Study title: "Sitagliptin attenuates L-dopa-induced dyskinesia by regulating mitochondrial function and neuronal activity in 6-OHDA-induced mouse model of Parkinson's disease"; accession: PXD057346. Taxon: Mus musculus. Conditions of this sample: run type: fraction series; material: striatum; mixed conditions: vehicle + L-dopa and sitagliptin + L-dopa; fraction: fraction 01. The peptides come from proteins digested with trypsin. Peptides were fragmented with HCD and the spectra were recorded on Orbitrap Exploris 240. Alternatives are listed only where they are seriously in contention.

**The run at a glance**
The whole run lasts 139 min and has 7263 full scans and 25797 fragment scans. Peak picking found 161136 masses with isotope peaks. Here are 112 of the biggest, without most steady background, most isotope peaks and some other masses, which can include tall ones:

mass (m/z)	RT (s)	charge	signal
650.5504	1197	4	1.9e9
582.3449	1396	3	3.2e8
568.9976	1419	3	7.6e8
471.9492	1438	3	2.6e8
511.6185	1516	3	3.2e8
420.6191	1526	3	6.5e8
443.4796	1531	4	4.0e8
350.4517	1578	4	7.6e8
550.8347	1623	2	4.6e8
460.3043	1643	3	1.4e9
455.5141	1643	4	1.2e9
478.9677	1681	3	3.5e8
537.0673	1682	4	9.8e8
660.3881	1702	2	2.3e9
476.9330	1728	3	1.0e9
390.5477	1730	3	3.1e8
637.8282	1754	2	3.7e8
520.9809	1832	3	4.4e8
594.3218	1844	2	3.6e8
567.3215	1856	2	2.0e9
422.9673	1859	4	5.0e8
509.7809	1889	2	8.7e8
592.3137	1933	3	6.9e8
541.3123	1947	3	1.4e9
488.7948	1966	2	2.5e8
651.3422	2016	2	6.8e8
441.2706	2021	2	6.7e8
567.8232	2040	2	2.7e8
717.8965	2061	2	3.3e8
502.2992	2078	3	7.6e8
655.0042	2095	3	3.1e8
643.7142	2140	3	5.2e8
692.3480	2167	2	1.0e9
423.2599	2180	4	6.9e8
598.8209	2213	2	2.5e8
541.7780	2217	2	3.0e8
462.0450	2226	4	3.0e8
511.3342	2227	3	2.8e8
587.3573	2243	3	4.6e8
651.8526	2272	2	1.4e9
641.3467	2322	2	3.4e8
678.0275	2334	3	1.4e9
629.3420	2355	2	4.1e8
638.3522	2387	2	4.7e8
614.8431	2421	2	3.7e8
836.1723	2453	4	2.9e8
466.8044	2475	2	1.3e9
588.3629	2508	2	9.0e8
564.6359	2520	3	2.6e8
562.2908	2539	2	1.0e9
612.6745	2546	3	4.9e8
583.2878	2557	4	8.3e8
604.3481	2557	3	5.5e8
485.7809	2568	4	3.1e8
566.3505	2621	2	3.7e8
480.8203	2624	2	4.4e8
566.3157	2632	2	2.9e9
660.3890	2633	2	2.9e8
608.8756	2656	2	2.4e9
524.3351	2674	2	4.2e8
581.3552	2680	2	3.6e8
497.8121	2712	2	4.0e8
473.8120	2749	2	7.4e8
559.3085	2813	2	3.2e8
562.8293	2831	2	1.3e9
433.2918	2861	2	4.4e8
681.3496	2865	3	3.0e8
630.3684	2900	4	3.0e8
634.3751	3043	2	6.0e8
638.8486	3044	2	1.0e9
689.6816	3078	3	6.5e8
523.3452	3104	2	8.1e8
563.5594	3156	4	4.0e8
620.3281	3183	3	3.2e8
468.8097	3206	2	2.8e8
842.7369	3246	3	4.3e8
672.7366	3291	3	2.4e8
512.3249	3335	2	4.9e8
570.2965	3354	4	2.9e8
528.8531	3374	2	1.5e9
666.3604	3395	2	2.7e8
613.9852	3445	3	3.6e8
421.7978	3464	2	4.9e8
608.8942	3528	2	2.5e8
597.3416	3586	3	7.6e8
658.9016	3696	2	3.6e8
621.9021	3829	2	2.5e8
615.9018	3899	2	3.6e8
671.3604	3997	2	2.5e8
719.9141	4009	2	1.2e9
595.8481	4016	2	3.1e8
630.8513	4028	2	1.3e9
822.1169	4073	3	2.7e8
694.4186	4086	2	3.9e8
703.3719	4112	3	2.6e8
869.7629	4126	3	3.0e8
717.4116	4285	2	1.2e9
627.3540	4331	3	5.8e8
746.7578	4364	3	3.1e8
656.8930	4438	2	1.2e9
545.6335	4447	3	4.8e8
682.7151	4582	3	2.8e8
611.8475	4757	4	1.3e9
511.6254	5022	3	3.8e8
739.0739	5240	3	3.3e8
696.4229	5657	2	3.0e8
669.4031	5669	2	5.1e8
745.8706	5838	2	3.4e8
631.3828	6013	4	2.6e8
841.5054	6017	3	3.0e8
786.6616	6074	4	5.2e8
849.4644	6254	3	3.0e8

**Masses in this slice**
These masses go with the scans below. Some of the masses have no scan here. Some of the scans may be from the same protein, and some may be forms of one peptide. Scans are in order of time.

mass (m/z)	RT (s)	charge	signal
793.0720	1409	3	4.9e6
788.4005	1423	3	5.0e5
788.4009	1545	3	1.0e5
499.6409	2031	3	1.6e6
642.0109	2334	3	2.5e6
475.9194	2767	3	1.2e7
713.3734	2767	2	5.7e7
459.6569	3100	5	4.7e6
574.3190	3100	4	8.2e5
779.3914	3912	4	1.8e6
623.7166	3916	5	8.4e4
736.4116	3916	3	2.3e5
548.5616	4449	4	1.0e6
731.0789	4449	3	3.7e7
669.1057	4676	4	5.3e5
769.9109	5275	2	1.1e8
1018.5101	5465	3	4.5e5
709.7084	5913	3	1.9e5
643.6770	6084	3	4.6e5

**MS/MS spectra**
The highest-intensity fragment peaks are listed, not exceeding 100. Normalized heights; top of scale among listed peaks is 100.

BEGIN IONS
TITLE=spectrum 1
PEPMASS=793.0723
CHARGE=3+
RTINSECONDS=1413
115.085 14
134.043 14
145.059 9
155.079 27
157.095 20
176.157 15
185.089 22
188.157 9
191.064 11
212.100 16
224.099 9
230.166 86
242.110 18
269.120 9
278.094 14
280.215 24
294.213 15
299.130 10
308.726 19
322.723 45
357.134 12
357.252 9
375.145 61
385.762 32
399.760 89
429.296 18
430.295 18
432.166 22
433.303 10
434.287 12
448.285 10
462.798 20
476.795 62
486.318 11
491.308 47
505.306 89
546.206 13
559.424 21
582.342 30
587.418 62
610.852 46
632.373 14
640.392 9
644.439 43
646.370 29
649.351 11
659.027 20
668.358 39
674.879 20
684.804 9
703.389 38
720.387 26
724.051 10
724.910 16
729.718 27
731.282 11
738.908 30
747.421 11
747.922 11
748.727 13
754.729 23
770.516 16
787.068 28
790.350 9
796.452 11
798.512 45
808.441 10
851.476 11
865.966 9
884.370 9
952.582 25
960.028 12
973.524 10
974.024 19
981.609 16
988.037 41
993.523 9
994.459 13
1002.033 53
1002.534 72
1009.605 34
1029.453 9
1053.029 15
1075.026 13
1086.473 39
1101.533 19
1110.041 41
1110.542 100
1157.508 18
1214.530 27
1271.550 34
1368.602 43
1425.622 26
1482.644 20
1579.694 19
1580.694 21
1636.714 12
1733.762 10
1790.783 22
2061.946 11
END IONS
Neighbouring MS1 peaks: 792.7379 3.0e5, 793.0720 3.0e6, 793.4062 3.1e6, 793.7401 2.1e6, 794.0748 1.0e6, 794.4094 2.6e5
Possible sequences: {"[+229.1629]-K[+229.1629]GPGPGGPGGAGGAR[+14.0157]GGAGGGPSGD": "90%"}
Identified fragments: y1 134.043; y2 191.064; y3 278.094; y4 375.145; y5 432.166; y7 546.206; y10 731.282; y13 1029.453; y14 1086.473; y15 1157.508; y16 1214.530; y17 1271.550; y18 1368.602; y18 2+ 684.804; y19 1425.622; y20 1482.644; y21 1579.694; y21 2+ 790.350; y22 1636.714; y23 1733.762; y24 1790.783; b1 587.418; b1 2+ 294.213; b2 644.439; b2 2+ 322.723; b4 798.512; b4 2+ 399.760; b5 2+ 448.285; b6 952.582; b6 2+ 476.795; b7 1009.605; b7 2+ 505.306; b9 2+ 582.342; b10 2+ 610.852; b11 2+ 646.370; b12 2+ 674.879; b13 2+ 703.389; b14 2+ 738.908; b20 2+ 973.524; b21 2+ 1002.033; y4-H2O 357.134; y11-NH3 884.370; b21-NH3 2+ 993.523; a1 559.424; a4 770.516; a7 981.609; precursor-H2O 3+ 787.068; internal SG 145.059; internal GP 155.079; internal PS-CO 157.095; internal PS 185.089; internal GPG 212.100; internal GPS-H2O 224.099; internal GPS 242.110; internal GPGG 269.120; internal GGPS 299.130; tag ion 230.166; b20 2+ isotope 974.024; b21 2+ isotope 1002.534; y21 isotope 1580.694

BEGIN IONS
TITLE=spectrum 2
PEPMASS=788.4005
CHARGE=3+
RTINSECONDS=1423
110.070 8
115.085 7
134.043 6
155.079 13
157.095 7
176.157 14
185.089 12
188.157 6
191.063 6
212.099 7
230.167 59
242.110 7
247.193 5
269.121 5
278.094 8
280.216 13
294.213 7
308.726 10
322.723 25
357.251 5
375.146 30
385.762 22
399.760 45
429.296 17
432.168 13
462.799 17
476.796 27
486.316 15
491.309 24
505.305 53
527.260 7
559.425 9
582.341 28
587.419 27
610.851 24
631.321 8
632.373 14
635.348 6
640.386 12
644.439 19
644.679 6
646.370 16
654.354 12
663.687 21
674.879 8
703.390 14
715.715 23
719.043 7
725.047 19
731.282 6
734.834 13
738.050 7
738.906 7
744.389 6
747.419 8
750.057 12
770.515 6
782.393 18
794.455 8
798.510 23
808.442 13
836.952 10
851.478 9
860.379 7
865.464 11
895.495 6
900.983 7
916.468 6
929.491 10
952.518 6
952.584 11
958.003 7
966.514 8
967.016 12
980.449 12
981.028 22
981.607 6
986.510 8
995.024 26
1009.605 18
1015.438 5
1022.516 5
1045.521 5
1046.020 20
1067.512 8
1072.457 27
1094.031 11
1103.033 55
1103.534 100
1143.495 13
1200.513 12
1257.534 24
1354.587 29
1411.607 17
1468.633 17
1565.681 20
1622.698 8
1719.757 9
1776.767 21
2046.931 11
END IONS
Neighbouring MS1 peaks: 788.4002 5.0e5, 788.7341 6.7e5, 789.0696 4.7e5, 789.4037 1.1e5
Relative to scan 1, this peptide measures about 14.02 Da lighter. Recurring here: that scan's b13 2+, b14 2+, y1, y2, y3, y4, y5 and y10. Moved by the same mass, divided by the ion's charge: that scan's b20 2+ to 966.514, b21 2+ to 995.024, y13 to 1015.438, y14 to 1072.457, y15 to 1143.495.
Possible sequences: {"[+229.1629]-K[+229.1629]GPGPGGPGGAGGARGGAGGGPSGD": "99%"}
Identified fragments: y1 134.043; y2 191.063; y3 278.094; y4 375.146; y5 432.168; y10 731.282; y13 1015.438; y14 1072.457; y15 1143.495; y16 1200.513; y17 1257.534; y18 1354.587; y19 1411.607; y20 1468.633; y21 1565.681; y22 1622.698; y23 1719.757; y23 2+ 860.379; y24 1776.767; b1 587.419; b1 2+ 294.213; b2 644.439; b2 2+ 322.723; b4 798.510; b4 2+ 399.760; b6 952.584; b6 2+ 476.796; b7 1009.605; b7 2+ 505.305; b9 2+ 582.341; b10 2+ 610.851; b11 2+ 646.370; b12 2+ 674.879; b13 2+ 703.390; b14 2+ 738.906; b20 2+ 966.514; b21 2+ 995.024; b15-NH3 2+ 808.442; b16-NH3 2+ 836.952; b17-NH3 2+ 865.464; b18-NH3 2+ 900.983; b19-NH3 2+ 929.491; b20-NH3 2+ 958.003; b21-NH3 2+ 986.510; a1 559.425; a4 770.515; a7 981.607; precursor-H2O 3+ 782.393; internal GP 155.079; internal PS-CO 157.095; internal PS 185.089; internal GPG 212.099; internal GPS 242.110; internal GPGG 269.121; tag ion 230.167; b20 2+ isotope 967.016

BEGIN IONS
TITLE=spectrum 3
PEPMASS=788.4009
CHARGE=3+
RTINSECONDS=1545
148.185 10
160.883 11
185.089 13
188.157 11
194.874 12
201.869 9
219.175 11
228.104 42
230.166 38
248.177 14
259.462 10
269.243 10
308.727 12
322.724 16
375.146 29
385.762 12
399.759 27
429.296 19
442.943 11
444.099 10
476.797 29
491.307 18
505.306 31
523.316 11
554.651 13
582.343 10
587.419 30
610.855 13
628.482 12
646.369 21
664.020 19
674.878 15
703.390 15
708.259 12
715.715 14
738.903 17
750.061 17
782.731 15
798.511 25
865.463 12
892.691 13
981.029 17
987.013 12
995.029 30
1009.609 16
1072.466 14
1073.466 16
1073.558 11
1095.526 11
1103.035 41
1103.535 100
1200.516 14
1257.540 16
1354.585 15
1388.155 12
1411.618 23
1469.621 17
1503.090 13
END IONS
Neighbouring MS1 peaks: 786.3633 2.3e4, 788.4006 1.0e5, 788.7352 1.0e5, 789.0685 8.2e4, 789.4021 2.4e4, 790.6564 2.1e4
Same precursor as scan 2, but 2 min later. Shared peaks include scan 2's b14 2+, b21 2+, y4, y14, y16, y17, y18 and y19.
Possible sequences: {"[+229.1629]-K[+229.1629]GPGPGGPGGAGGARGGAGGGPSGD": "99%"}
Identified fragments: y4 375.146; y14 1072.466; y16 1200.516; y17 1257.540; y18 1354.585; y19 1411.618; b1 587.419; b2 2+ 322.724; b4 798.511; b4 2+ 399.759; b6 2+ 476.797; b7 1009.609; b7 2+ 505.306; b9 2+ 582.343; b10 2+ 610.855; b11 2+ 646.369; b12 2+ 674.878; b13 2+ 703.390; b14 2+ 738.903; b21 2+ 995.029; b17-NH3 2+ 865.463; precursor-NH3 3+ 782.731; tag ion 230.166; y14 isotope 1073.466

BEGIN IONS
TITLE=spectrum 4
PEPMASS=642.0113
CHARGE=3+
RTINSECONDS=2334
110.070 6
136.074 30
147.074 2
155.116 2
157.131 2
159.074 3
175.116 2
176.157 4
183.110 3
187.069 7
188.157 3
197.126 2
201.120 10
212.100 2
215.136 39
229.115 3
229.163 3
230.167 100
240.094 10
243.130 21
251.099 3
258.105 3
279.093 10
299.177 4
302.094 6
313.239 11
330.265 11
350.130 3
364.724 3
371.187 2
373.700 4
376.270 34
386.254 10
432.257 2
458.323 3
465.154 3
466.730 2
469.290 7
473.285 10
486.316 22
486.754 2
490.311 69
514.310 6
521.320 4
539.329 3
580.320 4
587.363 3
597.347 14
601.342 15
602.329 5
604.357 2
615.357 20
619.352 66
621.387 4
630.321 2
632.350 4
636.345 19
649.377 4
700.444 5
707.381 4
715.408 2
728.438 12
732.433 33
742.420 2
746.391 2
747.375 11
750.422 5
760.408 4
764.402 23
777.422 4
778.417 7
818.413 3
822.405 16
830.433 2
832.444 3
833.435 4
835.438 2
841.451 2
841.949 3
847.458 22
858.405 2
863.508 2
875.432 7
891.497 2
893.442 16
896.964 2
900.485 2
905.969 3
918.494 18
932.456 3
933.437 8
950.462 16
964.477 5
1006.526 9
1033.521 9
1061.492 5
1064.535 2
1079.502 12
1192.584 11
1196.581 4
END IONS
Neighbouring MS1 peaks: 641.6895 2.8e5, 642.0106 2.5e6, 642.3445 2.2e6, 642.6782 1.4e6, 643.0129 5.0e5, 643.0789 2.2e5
Possible sequences: {"IEQK[+229.1629]YDADLENK[+229.1629]": "99%"}
Identified fragments: y1 376.270; y2 490.311; y3 619.352; y4 732.433; y5 847.458; y6 918.494; y7 1033.521; y8 1196.581; y9 2+ 777.422; y10 2+ 841.451; y11 2+ 905.969; b2 243.130; b3 371.187; b4 728.438; b4 2+ 364.724; b5 891.497; b6 1006.526; b8 1192.584; y2-NH3 473.285; y3-H2O 601.342; y3-NH3 602.329; y4-NH3 715.408; y5-NH3 830.433; y6-H2O 900.485; y10-H2O 2+ 832.444; y11-H2O 2+ 896.964; a2 215.136; a4 700.444; a5 863.508; internal DA-CO 159.074; internal DA 187.069; internal DL-CO 201.120; internal DL 229.115; internal EQ-H2O 240.094; internal YD-CO 251.099; internal EQ 258.105; internal YD 279.093; internal DAD 302.094; internal YDA 350.130; internal QK[+229.1629]-CO 458.323; internal YDAD 465.154; internal QK[+229.1629] 486.316; internal K[+229.1629]Y 521.320; internal EQK[+229.1629]-H2O 597.347; internal EQK[+229.1629] 615.357; internal K[+229.1629]YD 636.345; internal QK[+229.1629]Y 649.377; internal K[+229.1629]YDA 707.381; internal QK[+229.1629]YD 764.402; internal EQK[+229.1629]Y 778.417; imm Y 136.074; tag ion 230.167; y10 2+ isotope 841.949

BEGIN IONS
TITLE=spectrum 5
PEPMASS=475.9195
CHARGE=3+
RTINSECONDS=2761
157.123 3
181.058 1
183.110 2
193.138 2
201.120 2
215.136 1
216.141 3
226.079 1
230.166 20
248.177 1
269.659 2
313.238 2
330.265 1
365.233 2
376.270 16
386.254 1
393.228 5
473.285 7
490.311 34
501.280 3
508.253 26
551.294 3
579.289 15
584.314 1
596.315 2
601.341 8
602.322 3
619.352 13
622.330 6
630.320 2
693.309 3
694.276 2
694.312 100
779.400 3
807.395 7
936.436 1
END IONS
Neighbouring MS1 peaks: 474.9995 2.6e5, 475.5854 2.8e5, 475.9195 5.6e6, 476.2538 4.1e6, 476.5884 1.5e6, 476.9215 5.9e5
Against scan 4, this peptide measures about 498.28 Da lighter. Recurring here: that scan's y1, y2 and y3. Moved by the same mass: that scan's b5 to 393.228 (b1 here), b6 to 508.253 (b2 here), b8 to 694.312 (b4 here).
Possible sequences: {"[+229.1629]-YDADLENK[+229.1629]": "99%"}
Identified fragments: y1 376.270; y2 490.311; y3 619.352; b1 393.228; b2 508.253; b3 579.289; b4 694.312; b5 807.395; b6 936.436; y2-NH3 473.285; y3-H2O 601.341; y3-NH3 602.322; a1 365.233; a3 551.294; a5 779.400; tag ion 230.166

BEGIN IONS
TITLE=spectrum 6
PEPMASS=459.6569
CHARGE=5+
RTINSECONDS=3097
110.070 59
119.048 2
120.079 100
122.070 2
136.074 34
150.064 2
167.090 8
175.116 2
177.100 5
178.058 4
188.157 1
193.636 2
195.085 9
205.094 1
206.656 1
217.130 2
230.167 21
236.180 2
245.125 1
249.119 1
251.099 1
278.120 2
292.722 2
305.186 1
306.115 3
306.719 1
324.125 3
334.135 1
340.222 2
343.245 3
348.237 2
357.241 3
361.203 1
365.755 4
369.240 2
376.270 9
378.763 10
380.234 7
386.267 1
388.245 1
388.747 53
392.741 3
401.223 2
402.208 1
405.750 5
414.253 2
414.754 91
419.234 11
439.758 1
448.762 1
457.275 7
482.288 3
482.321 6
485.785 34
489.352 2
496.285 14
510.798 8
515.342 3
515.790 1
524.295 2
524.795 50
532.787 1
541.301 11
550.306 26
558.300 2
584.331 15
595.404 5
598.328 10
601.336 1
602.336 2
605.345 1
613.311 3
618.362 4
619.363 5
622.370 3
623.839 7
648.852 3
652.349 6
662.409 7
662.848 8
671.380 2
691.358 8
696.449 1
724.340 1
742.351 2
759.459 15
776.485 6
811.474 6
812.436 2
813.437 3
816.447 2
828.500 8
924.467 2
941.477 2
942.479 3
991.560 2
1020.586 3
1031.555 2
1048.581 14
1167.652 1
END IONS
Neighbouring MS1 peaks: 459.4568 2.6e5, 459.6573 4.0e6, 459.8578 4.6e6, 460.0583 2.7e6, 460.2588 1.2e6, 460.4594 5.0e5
Possible sequences: {"[+229.1629]-RILTDYGFEGHPFRK[+229.1629]": "99%"}
Identified fragments: y1 376.270; y3 2+ 340.222; y4 776.485; y4 2+ 388.747; y5 2+ 457.275; y5 3+ 305.186; y6 2+ 485.785; y7 2+ 550.306; y8 2+ 623.839; y9 2+ 652.349; b1 386.267; b1 2+ 193.636; b3 2+ 306.719; b4 2+ 357.241; b5 828.500; b5 2+ 414.754; b6 991.560; b6 2+ 496.285; b7 1048.581; b7 2+ 524.795; b8 2+ 598.328; b9 2+ 662.848; b10 2+ 691.358; y2-NH3 515.342; y3-NH3 662.409; y4-NH3 759.459; y4-NH3 2+ 380.234; y5-NH3 2+ 448.762; y7-H2O 2+ 541.301; b2-NH3 482.321; b3-NH3 595.404; b4-NH3 696.449; b4-H2O 2+ 348.237; b5-NH3 811.474; b5-H2O 2+ 405.750; b7-NH3 1031.555; b7-H2O 2+ 515.790; a7 1020.586; internal GH-CO 167.090; internal GF-CO 177.100; internal GH 195.085; internal GF 205.094; internal PF-CO 217.130; internal PF 245.125; internal EGH-H2O 306.115; internal EGH 324.125; internal GFE 334.135; internal PFR 401.223; imm H 110.070; imm F 120.079; imm Y 136.074; tag ion 230.167

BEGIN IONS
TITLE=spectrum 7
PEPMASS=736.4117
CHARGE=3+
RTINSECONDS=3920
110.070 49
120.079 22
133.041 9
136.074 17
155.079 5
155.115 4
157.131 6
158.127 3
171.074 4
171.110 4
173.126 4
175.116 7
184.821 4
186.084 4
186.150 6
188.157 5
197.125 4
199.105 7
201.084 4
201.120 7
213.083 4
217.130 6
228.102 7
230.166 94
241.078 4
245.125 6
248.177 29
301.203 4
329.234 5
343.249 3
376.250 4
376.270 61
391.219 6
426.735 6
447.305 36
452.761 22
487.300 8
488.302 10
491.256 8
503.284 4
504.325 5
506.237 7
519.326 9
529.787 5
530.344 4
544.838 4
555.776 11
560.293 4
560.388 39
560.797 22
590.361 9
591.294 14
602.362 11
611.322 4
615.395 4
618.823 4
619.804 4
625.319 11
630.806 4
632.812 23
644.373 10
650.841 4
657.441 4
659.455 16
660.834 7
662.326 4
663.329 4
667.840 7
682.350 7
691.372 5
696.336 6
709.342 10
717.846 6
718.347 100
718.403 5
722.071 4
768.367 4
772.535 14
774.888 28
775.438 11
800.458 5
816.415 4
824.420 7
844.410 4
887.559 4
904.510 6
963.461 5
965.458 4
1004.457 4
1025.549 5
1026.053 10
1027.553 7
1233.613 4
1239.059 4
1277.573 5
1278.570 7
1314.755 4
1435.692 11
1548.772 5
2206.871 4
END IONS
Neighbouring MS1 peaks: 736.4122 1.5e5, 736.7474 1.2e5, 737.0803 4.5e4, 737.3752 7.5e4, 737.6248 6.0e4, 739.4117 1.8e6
Possible sequences: {"[+229.1629]-W[+15.9949]K[+229.1629]DTDEADLVLAK[+229.1629]": "75%"}
Identified fragments: y1 376.270; y2 447.305; y3 560.388; y4 659.455; y5 772.535; y6 887.559; b3 904.510; b3 2+ 452.761; b4 2+ 503.284; b5 2+ 560.797; b6 2+ 625.319; b7 2+ 660.834; b8 1435.692; b8 2+ 718.347; b9 1548.772; b9 2+ 774.888; b10 2+ 824.420; b8-H2O 2+ 709.342; tag ion 230.166

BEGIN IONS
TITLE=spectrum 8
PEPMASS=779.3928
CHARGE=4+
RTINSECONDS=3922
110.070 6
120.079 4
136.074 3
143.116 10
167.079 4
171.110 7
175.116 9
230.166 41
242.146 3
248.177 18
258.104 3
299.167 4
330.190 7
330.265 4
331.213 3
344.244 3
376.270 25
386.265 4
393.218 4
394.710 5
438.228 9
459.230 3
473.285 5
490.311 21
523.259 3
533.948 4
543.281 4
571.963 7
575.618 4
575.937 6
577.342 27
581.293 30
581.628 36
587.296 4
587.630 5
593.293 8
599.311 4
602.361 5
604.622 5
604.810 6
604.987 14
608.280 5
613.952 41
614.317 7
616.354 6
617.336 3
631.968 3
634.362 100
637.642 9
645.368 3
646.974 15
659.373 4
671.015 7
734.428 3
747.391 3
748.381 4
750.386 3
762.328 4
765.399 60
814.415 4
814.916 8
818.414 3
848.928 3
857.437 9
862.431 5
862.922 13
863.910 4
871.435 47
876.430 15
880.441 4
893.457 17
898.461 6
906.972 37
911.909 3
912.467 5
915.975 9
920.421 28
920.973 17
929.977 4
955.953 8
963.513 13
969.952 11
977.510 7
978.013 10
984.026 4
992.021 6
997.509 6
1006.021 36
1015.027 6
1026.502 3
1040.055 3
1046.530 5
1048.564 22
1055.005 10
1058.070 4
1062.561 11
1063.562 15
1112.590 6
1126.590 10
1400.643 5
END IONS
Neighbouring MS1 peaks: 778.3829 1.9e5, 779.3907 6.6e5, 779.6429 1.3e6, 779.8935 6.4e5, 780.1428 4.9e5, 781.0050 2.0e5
Possible sequences: {"[+229.1629]-RGFS[+79.9663]EEQLRQGQNVIGLQMGSNK[+229.1629]": "95%"}
Identified fragments: y1 376.270; y2 490.311; y3 577.342; y4 634.362; y5 765.399; y6 893.457; y8 1063.562; b1 386.265; b12 3+ 575.937; b13 2+ 920.421; b13 3+ 613.952; b14 2+ 969.952; b14 3+ 646.974; b15 2+ 1026.502; b16 2+ 1055.005; y2-NH3 473.285; y4-H2O 616.354; y4-NH3 617.336; y5-H2O 747.391; y5-NH3 748.381; y6-NH3 876.430; y6-H2O 2+ 438.228; y8-NH3 1046.530; b4-H3PO4 659.373; b4-H3PO4 2+ 330.190; b5-H3PO4 2+ 394.710; b6-H3PO4 2+ 459.230; b7-H3PO4 2+ 523.259; b11-H3PO4 2+ 750.386; b12-H3PO4 2+ 814.415; b13-H3PO4 2+ 871.435; b13-NH3 2+ 911.909; b14-H3PO4 2+ 920.973; b15-H3PO4 2+ 977.510; b16-H3PO4 2+ 1006.021; b17-H3PO4 2+ 1062.561; b18-H3PO4 2+ 1126.590; internal IG-CO 143.116; internal IG 171.110; internal QL 242.146; internal EQ 258.104; internal GLQ 299.167; imm F 120.079; tag ion 230.166; b15-H3PO4 2+ isotope 978.013

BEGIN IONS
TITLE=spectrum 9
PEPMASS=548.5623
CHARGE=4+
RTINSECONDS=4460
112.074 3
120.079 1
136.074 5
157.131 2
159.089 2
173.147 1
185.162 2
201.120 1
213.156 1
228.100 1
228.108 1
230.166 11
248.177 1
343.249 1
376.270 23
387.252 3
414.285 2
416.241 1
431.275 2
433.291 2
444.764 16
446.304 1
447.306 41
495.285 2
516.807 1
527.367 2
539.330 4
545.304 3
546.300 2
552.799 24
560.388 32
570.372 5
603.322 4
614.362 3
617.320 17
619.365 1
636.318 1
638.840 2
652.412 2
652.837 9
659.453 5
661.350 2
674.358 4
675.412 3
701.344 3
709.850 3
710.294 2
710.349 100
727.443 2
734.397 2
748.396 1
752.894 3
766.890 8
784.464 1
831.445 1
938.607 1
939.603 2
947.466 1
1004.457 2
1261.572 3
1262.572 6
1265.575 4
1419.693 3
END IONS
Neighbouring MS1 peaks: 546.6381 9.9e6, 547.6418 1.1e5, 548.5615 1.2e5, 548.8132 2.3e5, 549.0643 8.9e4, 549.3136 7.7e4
Possible sequences: {"[+229.1629]-WK[+229.1629]DTDEADLVLAK[+229.1629]": "99%"}
Identified fragments: y1 376.270; y2 447.306; y3 560.388; y4 659.453; b1 416.241; b2 2+ 387.252; b3 2+ 444.764; b4 2+ 495.285; b5 2+ 552.799; b6 2+ 617.320; b7 2+ 652.837; b8 1419.693; b8 2+ 710.349; b9 2+ 766.890; b8-H2O 2+ 701.344; internal LV-CO 185.162; internal LV 213.156; imm W 159.089; tag ion 230.166

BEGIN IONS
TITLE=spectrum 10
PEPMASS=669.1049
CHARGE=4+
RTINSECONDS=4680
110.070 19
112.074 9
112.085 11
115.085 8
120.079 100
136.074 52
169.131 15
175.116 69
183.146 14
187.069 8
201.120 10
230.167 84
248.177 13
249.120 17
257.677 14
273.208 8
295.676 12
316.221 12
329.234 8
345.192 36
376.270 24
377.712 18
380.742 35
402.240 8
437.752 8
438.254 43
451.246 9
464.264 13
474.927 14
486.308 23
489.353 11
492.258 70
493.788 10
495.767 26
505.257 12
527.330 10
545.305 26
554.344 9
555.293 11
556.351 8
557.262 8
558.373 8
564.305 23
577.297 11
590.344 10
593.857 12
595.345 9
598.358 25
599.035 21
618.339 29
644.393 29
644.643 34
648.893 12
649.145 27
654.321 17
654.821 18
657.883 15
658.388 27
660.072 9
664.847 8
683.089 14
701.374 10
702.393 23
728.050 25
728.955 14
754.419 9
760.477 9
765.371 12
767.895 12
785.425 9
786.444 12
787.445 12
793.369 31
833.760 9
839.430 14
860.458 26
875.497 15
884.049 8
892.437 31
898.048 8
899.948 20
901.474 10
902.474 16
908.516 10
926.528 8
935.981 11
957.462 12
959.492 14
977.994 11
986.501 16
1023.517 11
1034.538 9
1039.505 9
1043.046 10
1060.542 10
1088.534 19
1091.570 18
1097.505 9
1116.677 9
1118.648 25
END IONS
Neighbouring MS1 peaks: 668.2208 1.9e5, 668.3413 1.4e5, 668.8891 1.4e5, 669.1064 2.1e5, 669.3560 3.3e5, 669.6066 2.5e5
Possible sequences: {"[+229.1629]-DFPLTGYVELRYDDEVK[+229.1629]R": "99%"}
Identified fragments: y1 175.116; y3 2+ 316.221; y4 760.477; y4 2+ 380.742; y5 875.497; y5 2+ 438.254; y6 2+ 495.767; y7 2+ 577.297; y9 3+ 474.927; y13 2+ 935.981; y14 2+ 986.501; y15 2+ 1043.046; y16 2+ 1091.570; y16 3+ 728.050; b1 345.192; b2 492.258; b4 702.393; b6 860.458; b7 1023.517; b13 2+ 899.948; b14 2+ 957.462; b17 3+ 833.760; y10-NH3 2+ 767.895; y14-NH3 2+ 977.994; y15-NH3 2+ 1034.538; b5-H2O 785.425; a2 464.264; precursor-NH3 4+ 664.847; internal YVEL 505.257; imm R-NH3 112.085; imm F 120.079; imm Y 136.074; tag ion 230.167

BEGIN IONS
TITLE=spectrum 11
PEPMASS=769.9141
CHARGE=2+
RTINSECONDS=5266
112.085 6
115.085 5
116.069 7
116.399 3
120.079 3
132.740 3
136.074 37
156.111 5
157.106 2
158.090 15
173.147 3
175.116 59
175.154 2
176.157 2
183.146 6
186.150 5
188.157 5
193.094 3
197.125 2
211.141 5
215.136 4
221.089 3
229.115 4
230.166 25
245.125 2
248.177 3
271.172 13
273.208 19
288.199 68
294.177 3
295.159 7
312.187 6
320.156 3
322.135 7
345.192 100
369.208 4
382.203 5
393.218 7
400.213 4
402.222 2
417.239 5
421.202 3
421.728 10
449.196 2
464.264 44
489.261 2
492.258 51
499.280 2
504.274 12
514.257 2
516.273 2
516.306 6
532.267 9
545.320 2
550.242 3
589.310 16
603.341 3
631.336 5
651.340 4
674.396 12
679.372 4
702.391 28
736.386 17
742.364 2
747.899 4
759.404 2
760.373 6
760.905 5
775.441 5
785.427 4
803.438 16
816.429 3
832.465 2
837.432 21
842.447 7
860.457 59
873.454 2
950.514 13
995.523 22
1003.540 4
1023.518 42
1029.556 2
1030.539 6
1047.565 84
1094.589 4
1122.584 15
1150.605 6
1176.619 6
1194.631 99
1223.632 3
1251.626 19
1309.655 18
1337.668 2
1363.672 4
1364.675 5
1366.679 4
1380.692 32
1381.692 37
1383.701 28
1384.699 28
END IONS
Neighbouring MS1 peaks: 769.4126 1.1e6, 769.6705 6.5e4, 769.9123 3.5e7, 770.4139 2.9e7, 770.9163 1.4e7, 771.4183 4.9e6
Against scan 10, the neutral mass is about 1134.58 Da lighter. The peaks in common include that scan's b1, b2, b4, b6, b7 and y1.
Possible sequences: {"[+229.1629]-DFPLTGYVELR": "99%"}
Identified fragments: y1 175.116; y2 288.199; y3 417.239; y4 516.306; y5 679.372; y6 736.386; y7 837.432; y8 950.514; y9 1047.565; y10 1194.631; b1 345.192; b2 492.258; b3 589.310; b4 702.391; b5 803.438; b6 860.457; b7 1023.518; b8 1122.584; b9 1251.626; y1-H2O 157.106; y1-NH3 158.090; y2-NH3 271.172; y3-NH3 400.213; y4-NH3 499.280; y9-H2O 1029.556; y9-NH3 1030.539; y10-H2O 1176.619; b5-H2O 785.427; b6-H2O 842.447; a2 464.264; a4 674.396; a5 775.441; a6 832.465; a7 995.523; a8 1094.589; a9 1223.632; precursor-H2O 2+ 760.905; internal PL-CO 183.146; internal GY-CO 193.094; internal LT-H2O 197.125; internal PL 211.141; internal LT 215.136; internal GY 221.089; internal VE 229.115; internal FP 245.125; internal PLT-H2O 294.177; internal PLT 312.187; internal GYV 320.156; internal TGY 322.135; internal PLTG 369.208; internal TGYV 421.202; internal GYVE 449.196; internal PLTGY 532.267; internal PLTGYV 631.336; imm R-NH3 112.085; imm F 120.079; imm Y 136.074; tag ion 230.166

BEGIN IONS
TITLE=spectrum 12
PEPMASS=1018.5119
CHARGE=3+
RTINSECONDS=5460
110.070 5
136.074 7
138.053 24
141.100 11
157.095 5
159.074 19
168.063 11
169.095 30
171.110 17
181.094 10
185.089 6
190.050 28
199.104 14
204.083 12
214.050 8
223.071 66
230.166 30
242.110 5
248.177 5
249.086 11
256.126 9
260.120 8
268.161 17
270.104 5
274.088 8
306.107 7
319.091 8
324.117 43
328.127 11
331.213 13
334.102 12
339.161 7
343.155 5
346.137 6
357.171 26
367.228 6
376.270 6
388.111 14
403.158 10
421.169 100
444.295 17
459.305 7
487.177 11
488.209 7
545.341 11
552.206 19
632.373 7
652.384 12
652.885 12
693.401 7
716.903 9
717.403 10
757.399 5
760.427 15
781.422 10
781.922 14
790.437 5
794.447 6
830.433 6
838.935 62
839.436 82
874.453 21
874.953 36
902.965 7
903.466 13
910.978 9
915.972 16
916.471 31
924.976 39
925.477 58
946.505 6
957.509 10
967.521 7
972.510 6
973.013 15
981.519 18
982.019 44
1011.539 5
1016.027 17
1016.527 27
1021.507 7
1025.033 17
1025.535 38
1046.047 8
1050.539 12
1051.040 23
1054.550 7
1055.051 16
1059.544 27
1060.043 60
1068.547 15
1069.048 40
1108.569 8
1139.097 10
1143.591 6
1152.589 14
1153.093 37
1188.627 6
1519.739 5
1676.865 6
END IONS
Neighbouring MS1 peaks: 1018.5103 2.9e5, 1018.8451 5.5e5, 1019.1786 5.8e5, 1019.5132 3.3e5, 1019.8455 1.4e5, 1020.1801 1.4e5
Possible sequences: {"[+229.1629]-TITSQWK[+229.1629]EEDATLSSPAVVMPTM[+15.9949]G": "99%"}
Identified fragments: y2 223.071; y3 324.117; y4 421.169; y5 552.206; b1 331.213; b2 444.295; b3 545.341; b4 632.373; b5 760.427; b6 946.505; b7 2+ 652.384; b8 2+ 716.903; b9 2+ 781.422; b10 1676.865; b10 2+ 838.935; b11 2+ 874.453; b12 2+ 924.976; b13 2+ 981.519; b14 2+ 1025.033; b15 2+ 1068.547; b17 2+ 1152.589; y2-CH4SO 159.074; y3-CH4SO 260.120; y3-H2O 306.107; y4-CH4SO 357.171; y4-H2O 403.158; y5-CH4SO 488.209; b12-H2O 2+ 915.972; b12-NH3 2+ 916.471; b13-H2O 2+ 972.510; b13-NH3 2+ 973.013; b14-H2O 2+ 1016.027; b14-NH3 2+ 1016.527; b15-H2O 2+ 1059.544; b15-NH3 2+ 1060.043; b16-NH3 2+ 1108.569; b17-H2O 2+ 1143.591; internal PA-CO 141.100; internal SP-CO 157.095; internal PA 169.095; internal AV 171.110; internal PT-H2O 181.094; internal SP 185.089; internal PT 199.104; internal TM[+15.9949] 249.086; internal SPA 256.126; internal PAV 268.161; internal PTM[+15.9949]-H2O 328.127; internal SSPA 343.155; internal PTM[+15.9949] 346.137; internal PAVV 367.228; tag ion 230.166; b7 2+ isotope 652.885; b8 2+ isotope 717.403; b9 2+ isotope 781.922; b10 2+ isotope 839.436; b11 2+ isotope 874.953; b12 2+ isotope 925.477; b14 2+ isotope 1025.535; b17 2+ isotope 1153.093

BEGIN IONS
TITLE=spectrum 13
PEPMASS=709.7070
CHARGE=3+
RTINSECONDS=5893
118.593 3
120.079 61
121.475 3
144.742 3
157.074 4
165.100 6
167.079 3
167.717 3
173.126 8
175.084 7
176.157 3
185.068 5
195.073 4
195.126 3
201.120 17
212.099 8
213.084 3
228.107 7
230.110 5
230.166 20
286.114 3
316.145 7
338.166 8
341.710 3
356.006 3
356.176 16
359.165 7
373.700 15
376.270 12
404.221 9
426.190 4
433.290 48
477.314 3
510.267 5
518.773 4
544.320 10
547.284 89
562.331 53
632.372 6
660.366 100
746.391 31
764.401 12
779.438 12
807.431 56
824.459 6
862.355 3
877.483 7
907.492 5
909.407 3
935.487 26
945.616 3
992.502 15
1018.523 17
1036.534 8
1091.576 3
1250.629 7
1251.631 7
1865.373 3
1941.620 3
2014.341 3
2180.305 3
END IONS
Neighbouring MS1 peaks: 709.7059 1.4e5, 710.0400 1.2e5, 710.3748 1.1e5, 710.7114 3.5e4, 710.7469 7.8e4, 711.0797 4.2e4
Possible sequences: {"[+229.1629]-TTDIFQTVDLW[+15.9949]EGK[+229.1629]": "90%"}
Identified fragments: y1 376.270; y2 433.290; y3 562.331; y4 764.401; y5 877.483; y6 992.502; y7 1091.576; b3 547.284; b4 660.366; b5 807.431; b6 935.487; b7 1036.534; b9 1250.629; y3-H2O 544.320; y4-H2O 746.391; y4-H2O 2+ 373.700; b7-H2O 1018.523; a4 632.372; a5 779.438; a6 907.492; internal TV-CO 173.126; internal TV 201.120; internal QT-H2O 212.099; internal QT 230.110; internal TVD 316.145; imm F 120.079; tag ion 230.166; b9 isotope 1251.631

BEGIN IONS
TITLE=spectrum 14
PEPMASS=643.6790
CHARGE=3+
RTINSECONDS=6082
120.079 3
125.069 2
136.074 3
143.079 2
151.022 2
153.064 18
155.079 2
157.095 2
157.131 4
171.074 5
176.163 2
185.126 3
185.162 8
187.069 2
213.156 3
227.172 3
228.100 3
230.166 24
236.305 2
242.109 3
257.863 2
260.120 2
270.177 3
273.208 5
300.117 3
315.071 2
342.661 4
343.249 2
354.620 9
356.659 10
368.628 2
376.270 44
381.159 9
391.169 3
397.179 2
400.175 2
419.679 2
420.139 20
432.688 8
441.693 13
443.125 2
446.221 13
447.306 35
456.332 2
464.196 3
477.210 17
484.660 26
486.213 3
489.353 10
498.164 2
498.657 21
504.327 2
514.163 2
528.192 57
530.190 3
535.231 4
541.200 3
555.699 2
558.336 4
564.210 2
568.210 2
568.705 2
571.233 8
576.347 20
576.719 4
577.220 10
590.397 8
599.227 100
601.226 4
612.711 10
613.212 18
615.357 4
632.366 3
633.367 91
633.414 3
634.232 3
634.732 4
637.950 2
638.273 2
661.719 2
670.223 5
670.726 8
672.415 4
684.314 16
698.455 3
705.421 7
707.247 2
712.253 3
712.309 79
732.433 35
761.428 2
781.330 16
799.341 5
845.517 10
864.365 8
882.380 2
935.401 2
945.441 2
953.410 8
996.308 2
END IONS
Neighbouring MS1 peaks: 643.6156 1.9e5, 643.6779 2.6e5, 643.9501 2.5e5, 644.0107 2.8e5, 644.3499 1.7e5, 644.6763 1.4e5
Possible sequences: {"[+229.1629]-C[+47.9847]M[+15.9949]ALSTAILVGEAK[+229.1629]": "90%"}
Identified fragments: y1 376.270; y2 447.306; y3 576.347; y4 633.367; y5 732.433; y6 845.517; b1 381.159; b2 528.192; b3 599.227; b4 712.309; b5 799.341; y3-H2O 558.336; y4-H2O 615.357; b2-CH4SO 464.196; b3-CH4SO 535.231; b5-H2O 781.330; b6-H2O 882.380; b7-H2O 953.410; a3 571.233; a4 684.314; internal VG 157.095; internal AL-CO 157.131; internal AL 185.126; internal LV-CO 185.162; internal GE 187.069; internal LV 213.156; internal IL 227.172; internal STA-H2O 242.109; internal STA 260.120; internal LVG 270.177; tag ion 230.166

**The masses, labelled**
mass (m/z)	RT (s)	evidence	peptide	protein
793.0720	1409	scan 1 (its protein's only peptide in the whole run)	[+229.1629]-K[+229.1629]GPGPGGPGGAGGAR[+14.0157]GGAGGGPSGD	Nrgn (rests on one peptide)
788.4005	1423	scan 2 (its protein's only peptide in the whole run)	[+229.1629]-K[+229.1629]GPGPGGPGGAGGARGGAGGGPSGD	Nrgn (rests on one peptide)
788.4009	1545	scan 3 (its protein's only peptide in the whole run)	[+229.1629]-K[+229.1629]GPGPGGPGGAGGARGGAGGGPSGD	Nrgn (rests on one peptide)
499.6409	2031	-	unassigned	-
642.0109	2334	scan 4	IEQK[+229.1629]YDADLENK[+229.1629]	Tagln3
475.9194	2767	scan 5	[+229.1629]-YDADLENK[+229.1629]	Tagln3
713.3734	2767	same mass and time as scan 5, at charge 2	[+229.1629]-YDADLENK[+229.1629]	Tagln3
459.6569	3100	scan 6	[+229.1629]-RILTDYGFEGHPFRK[+229.1629]	Ndufs3
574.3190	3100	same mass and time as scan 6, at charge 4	[+229.1629]-RILTDYGFEGHPFRK[+229.1629]	Ndufs3
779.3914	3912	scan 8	[+229.1629]-RGFS[+79.9663]EEQLRQGQNVIGLQMGSNK[+229.1629]	Tagln3
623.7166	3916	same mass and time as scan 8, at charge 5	[+229.1629]-RGFS[+79.9663]EEQLRQGQNVIGLQMGSNK[+229.1629]	Tagln3
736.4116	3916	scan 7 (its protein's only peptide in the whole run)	[+229.1629]-W[+15.9949]K[+229.1629]DTDEADLVLAK[+229.1629] (uncertain)	Cbx5, if the peptide is right (rests on one peptide)
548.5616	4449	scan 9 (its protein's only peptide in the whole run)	[+229.1629]-WK[+229.1629]DTDEADLVLAK[+229.1629]	Cbx5 (rests on one peptide)
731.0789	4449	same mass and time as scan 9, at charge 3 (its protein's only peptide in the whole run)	[+229.1629]-WK[+229.1629]DTDEADLVLAK[+229.1629]	Cbx5 (rests on one peptide)
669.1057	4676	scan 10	[+229.1629]-DFPLTGYVELRYDDEVK[+229.1629]R	Ndufs3
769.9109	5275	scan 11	[+229.1629]-DFPLTGYVELR	Ndufs3
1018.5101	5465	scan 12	[+229.1629]-TITSQWK[+229.1629]EEDATLSSPAVVMPTM[+15.9949]G	Aldh6a1
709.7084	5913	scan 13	[+229.1629]-TTDIFQTVDLW[+15.9949]EGK[+229.1629]	Tagln3 (or a close relative)
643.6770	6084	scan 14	[+229.1629]-C[+47.9847]M[+15.9949]ALSTAILVGEAK[+229.1629]	Aldh6a1

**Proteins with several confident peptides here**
- Scans 4, 5, 8 and 13: 4 peptides of Transgelin-3 (Tagln3, Q9R1Q8). These scans cover residues 18-29, 107-120 and 160-182 of its 199 residues. 1 of the peptides could also come from a close relative.
- Scans 6, 10 and 11: 3 peptides of NADH dehydrogenase [ubiquinone] iron-sulfur protein 3, mitochondrial (Ndufs3, Q9DCT2). These scans cover residues 185-217 of its 263 residues.
- Scans 12 and 14: 2 peptides of Methylmalonate-semialdehyde/malonate-semialdehyde dehydrogenase [acylating], mitochondrial (Aldh6a1, Q9EQ20). These scans cover residues 317-330 and 511-534 of its 535 residues.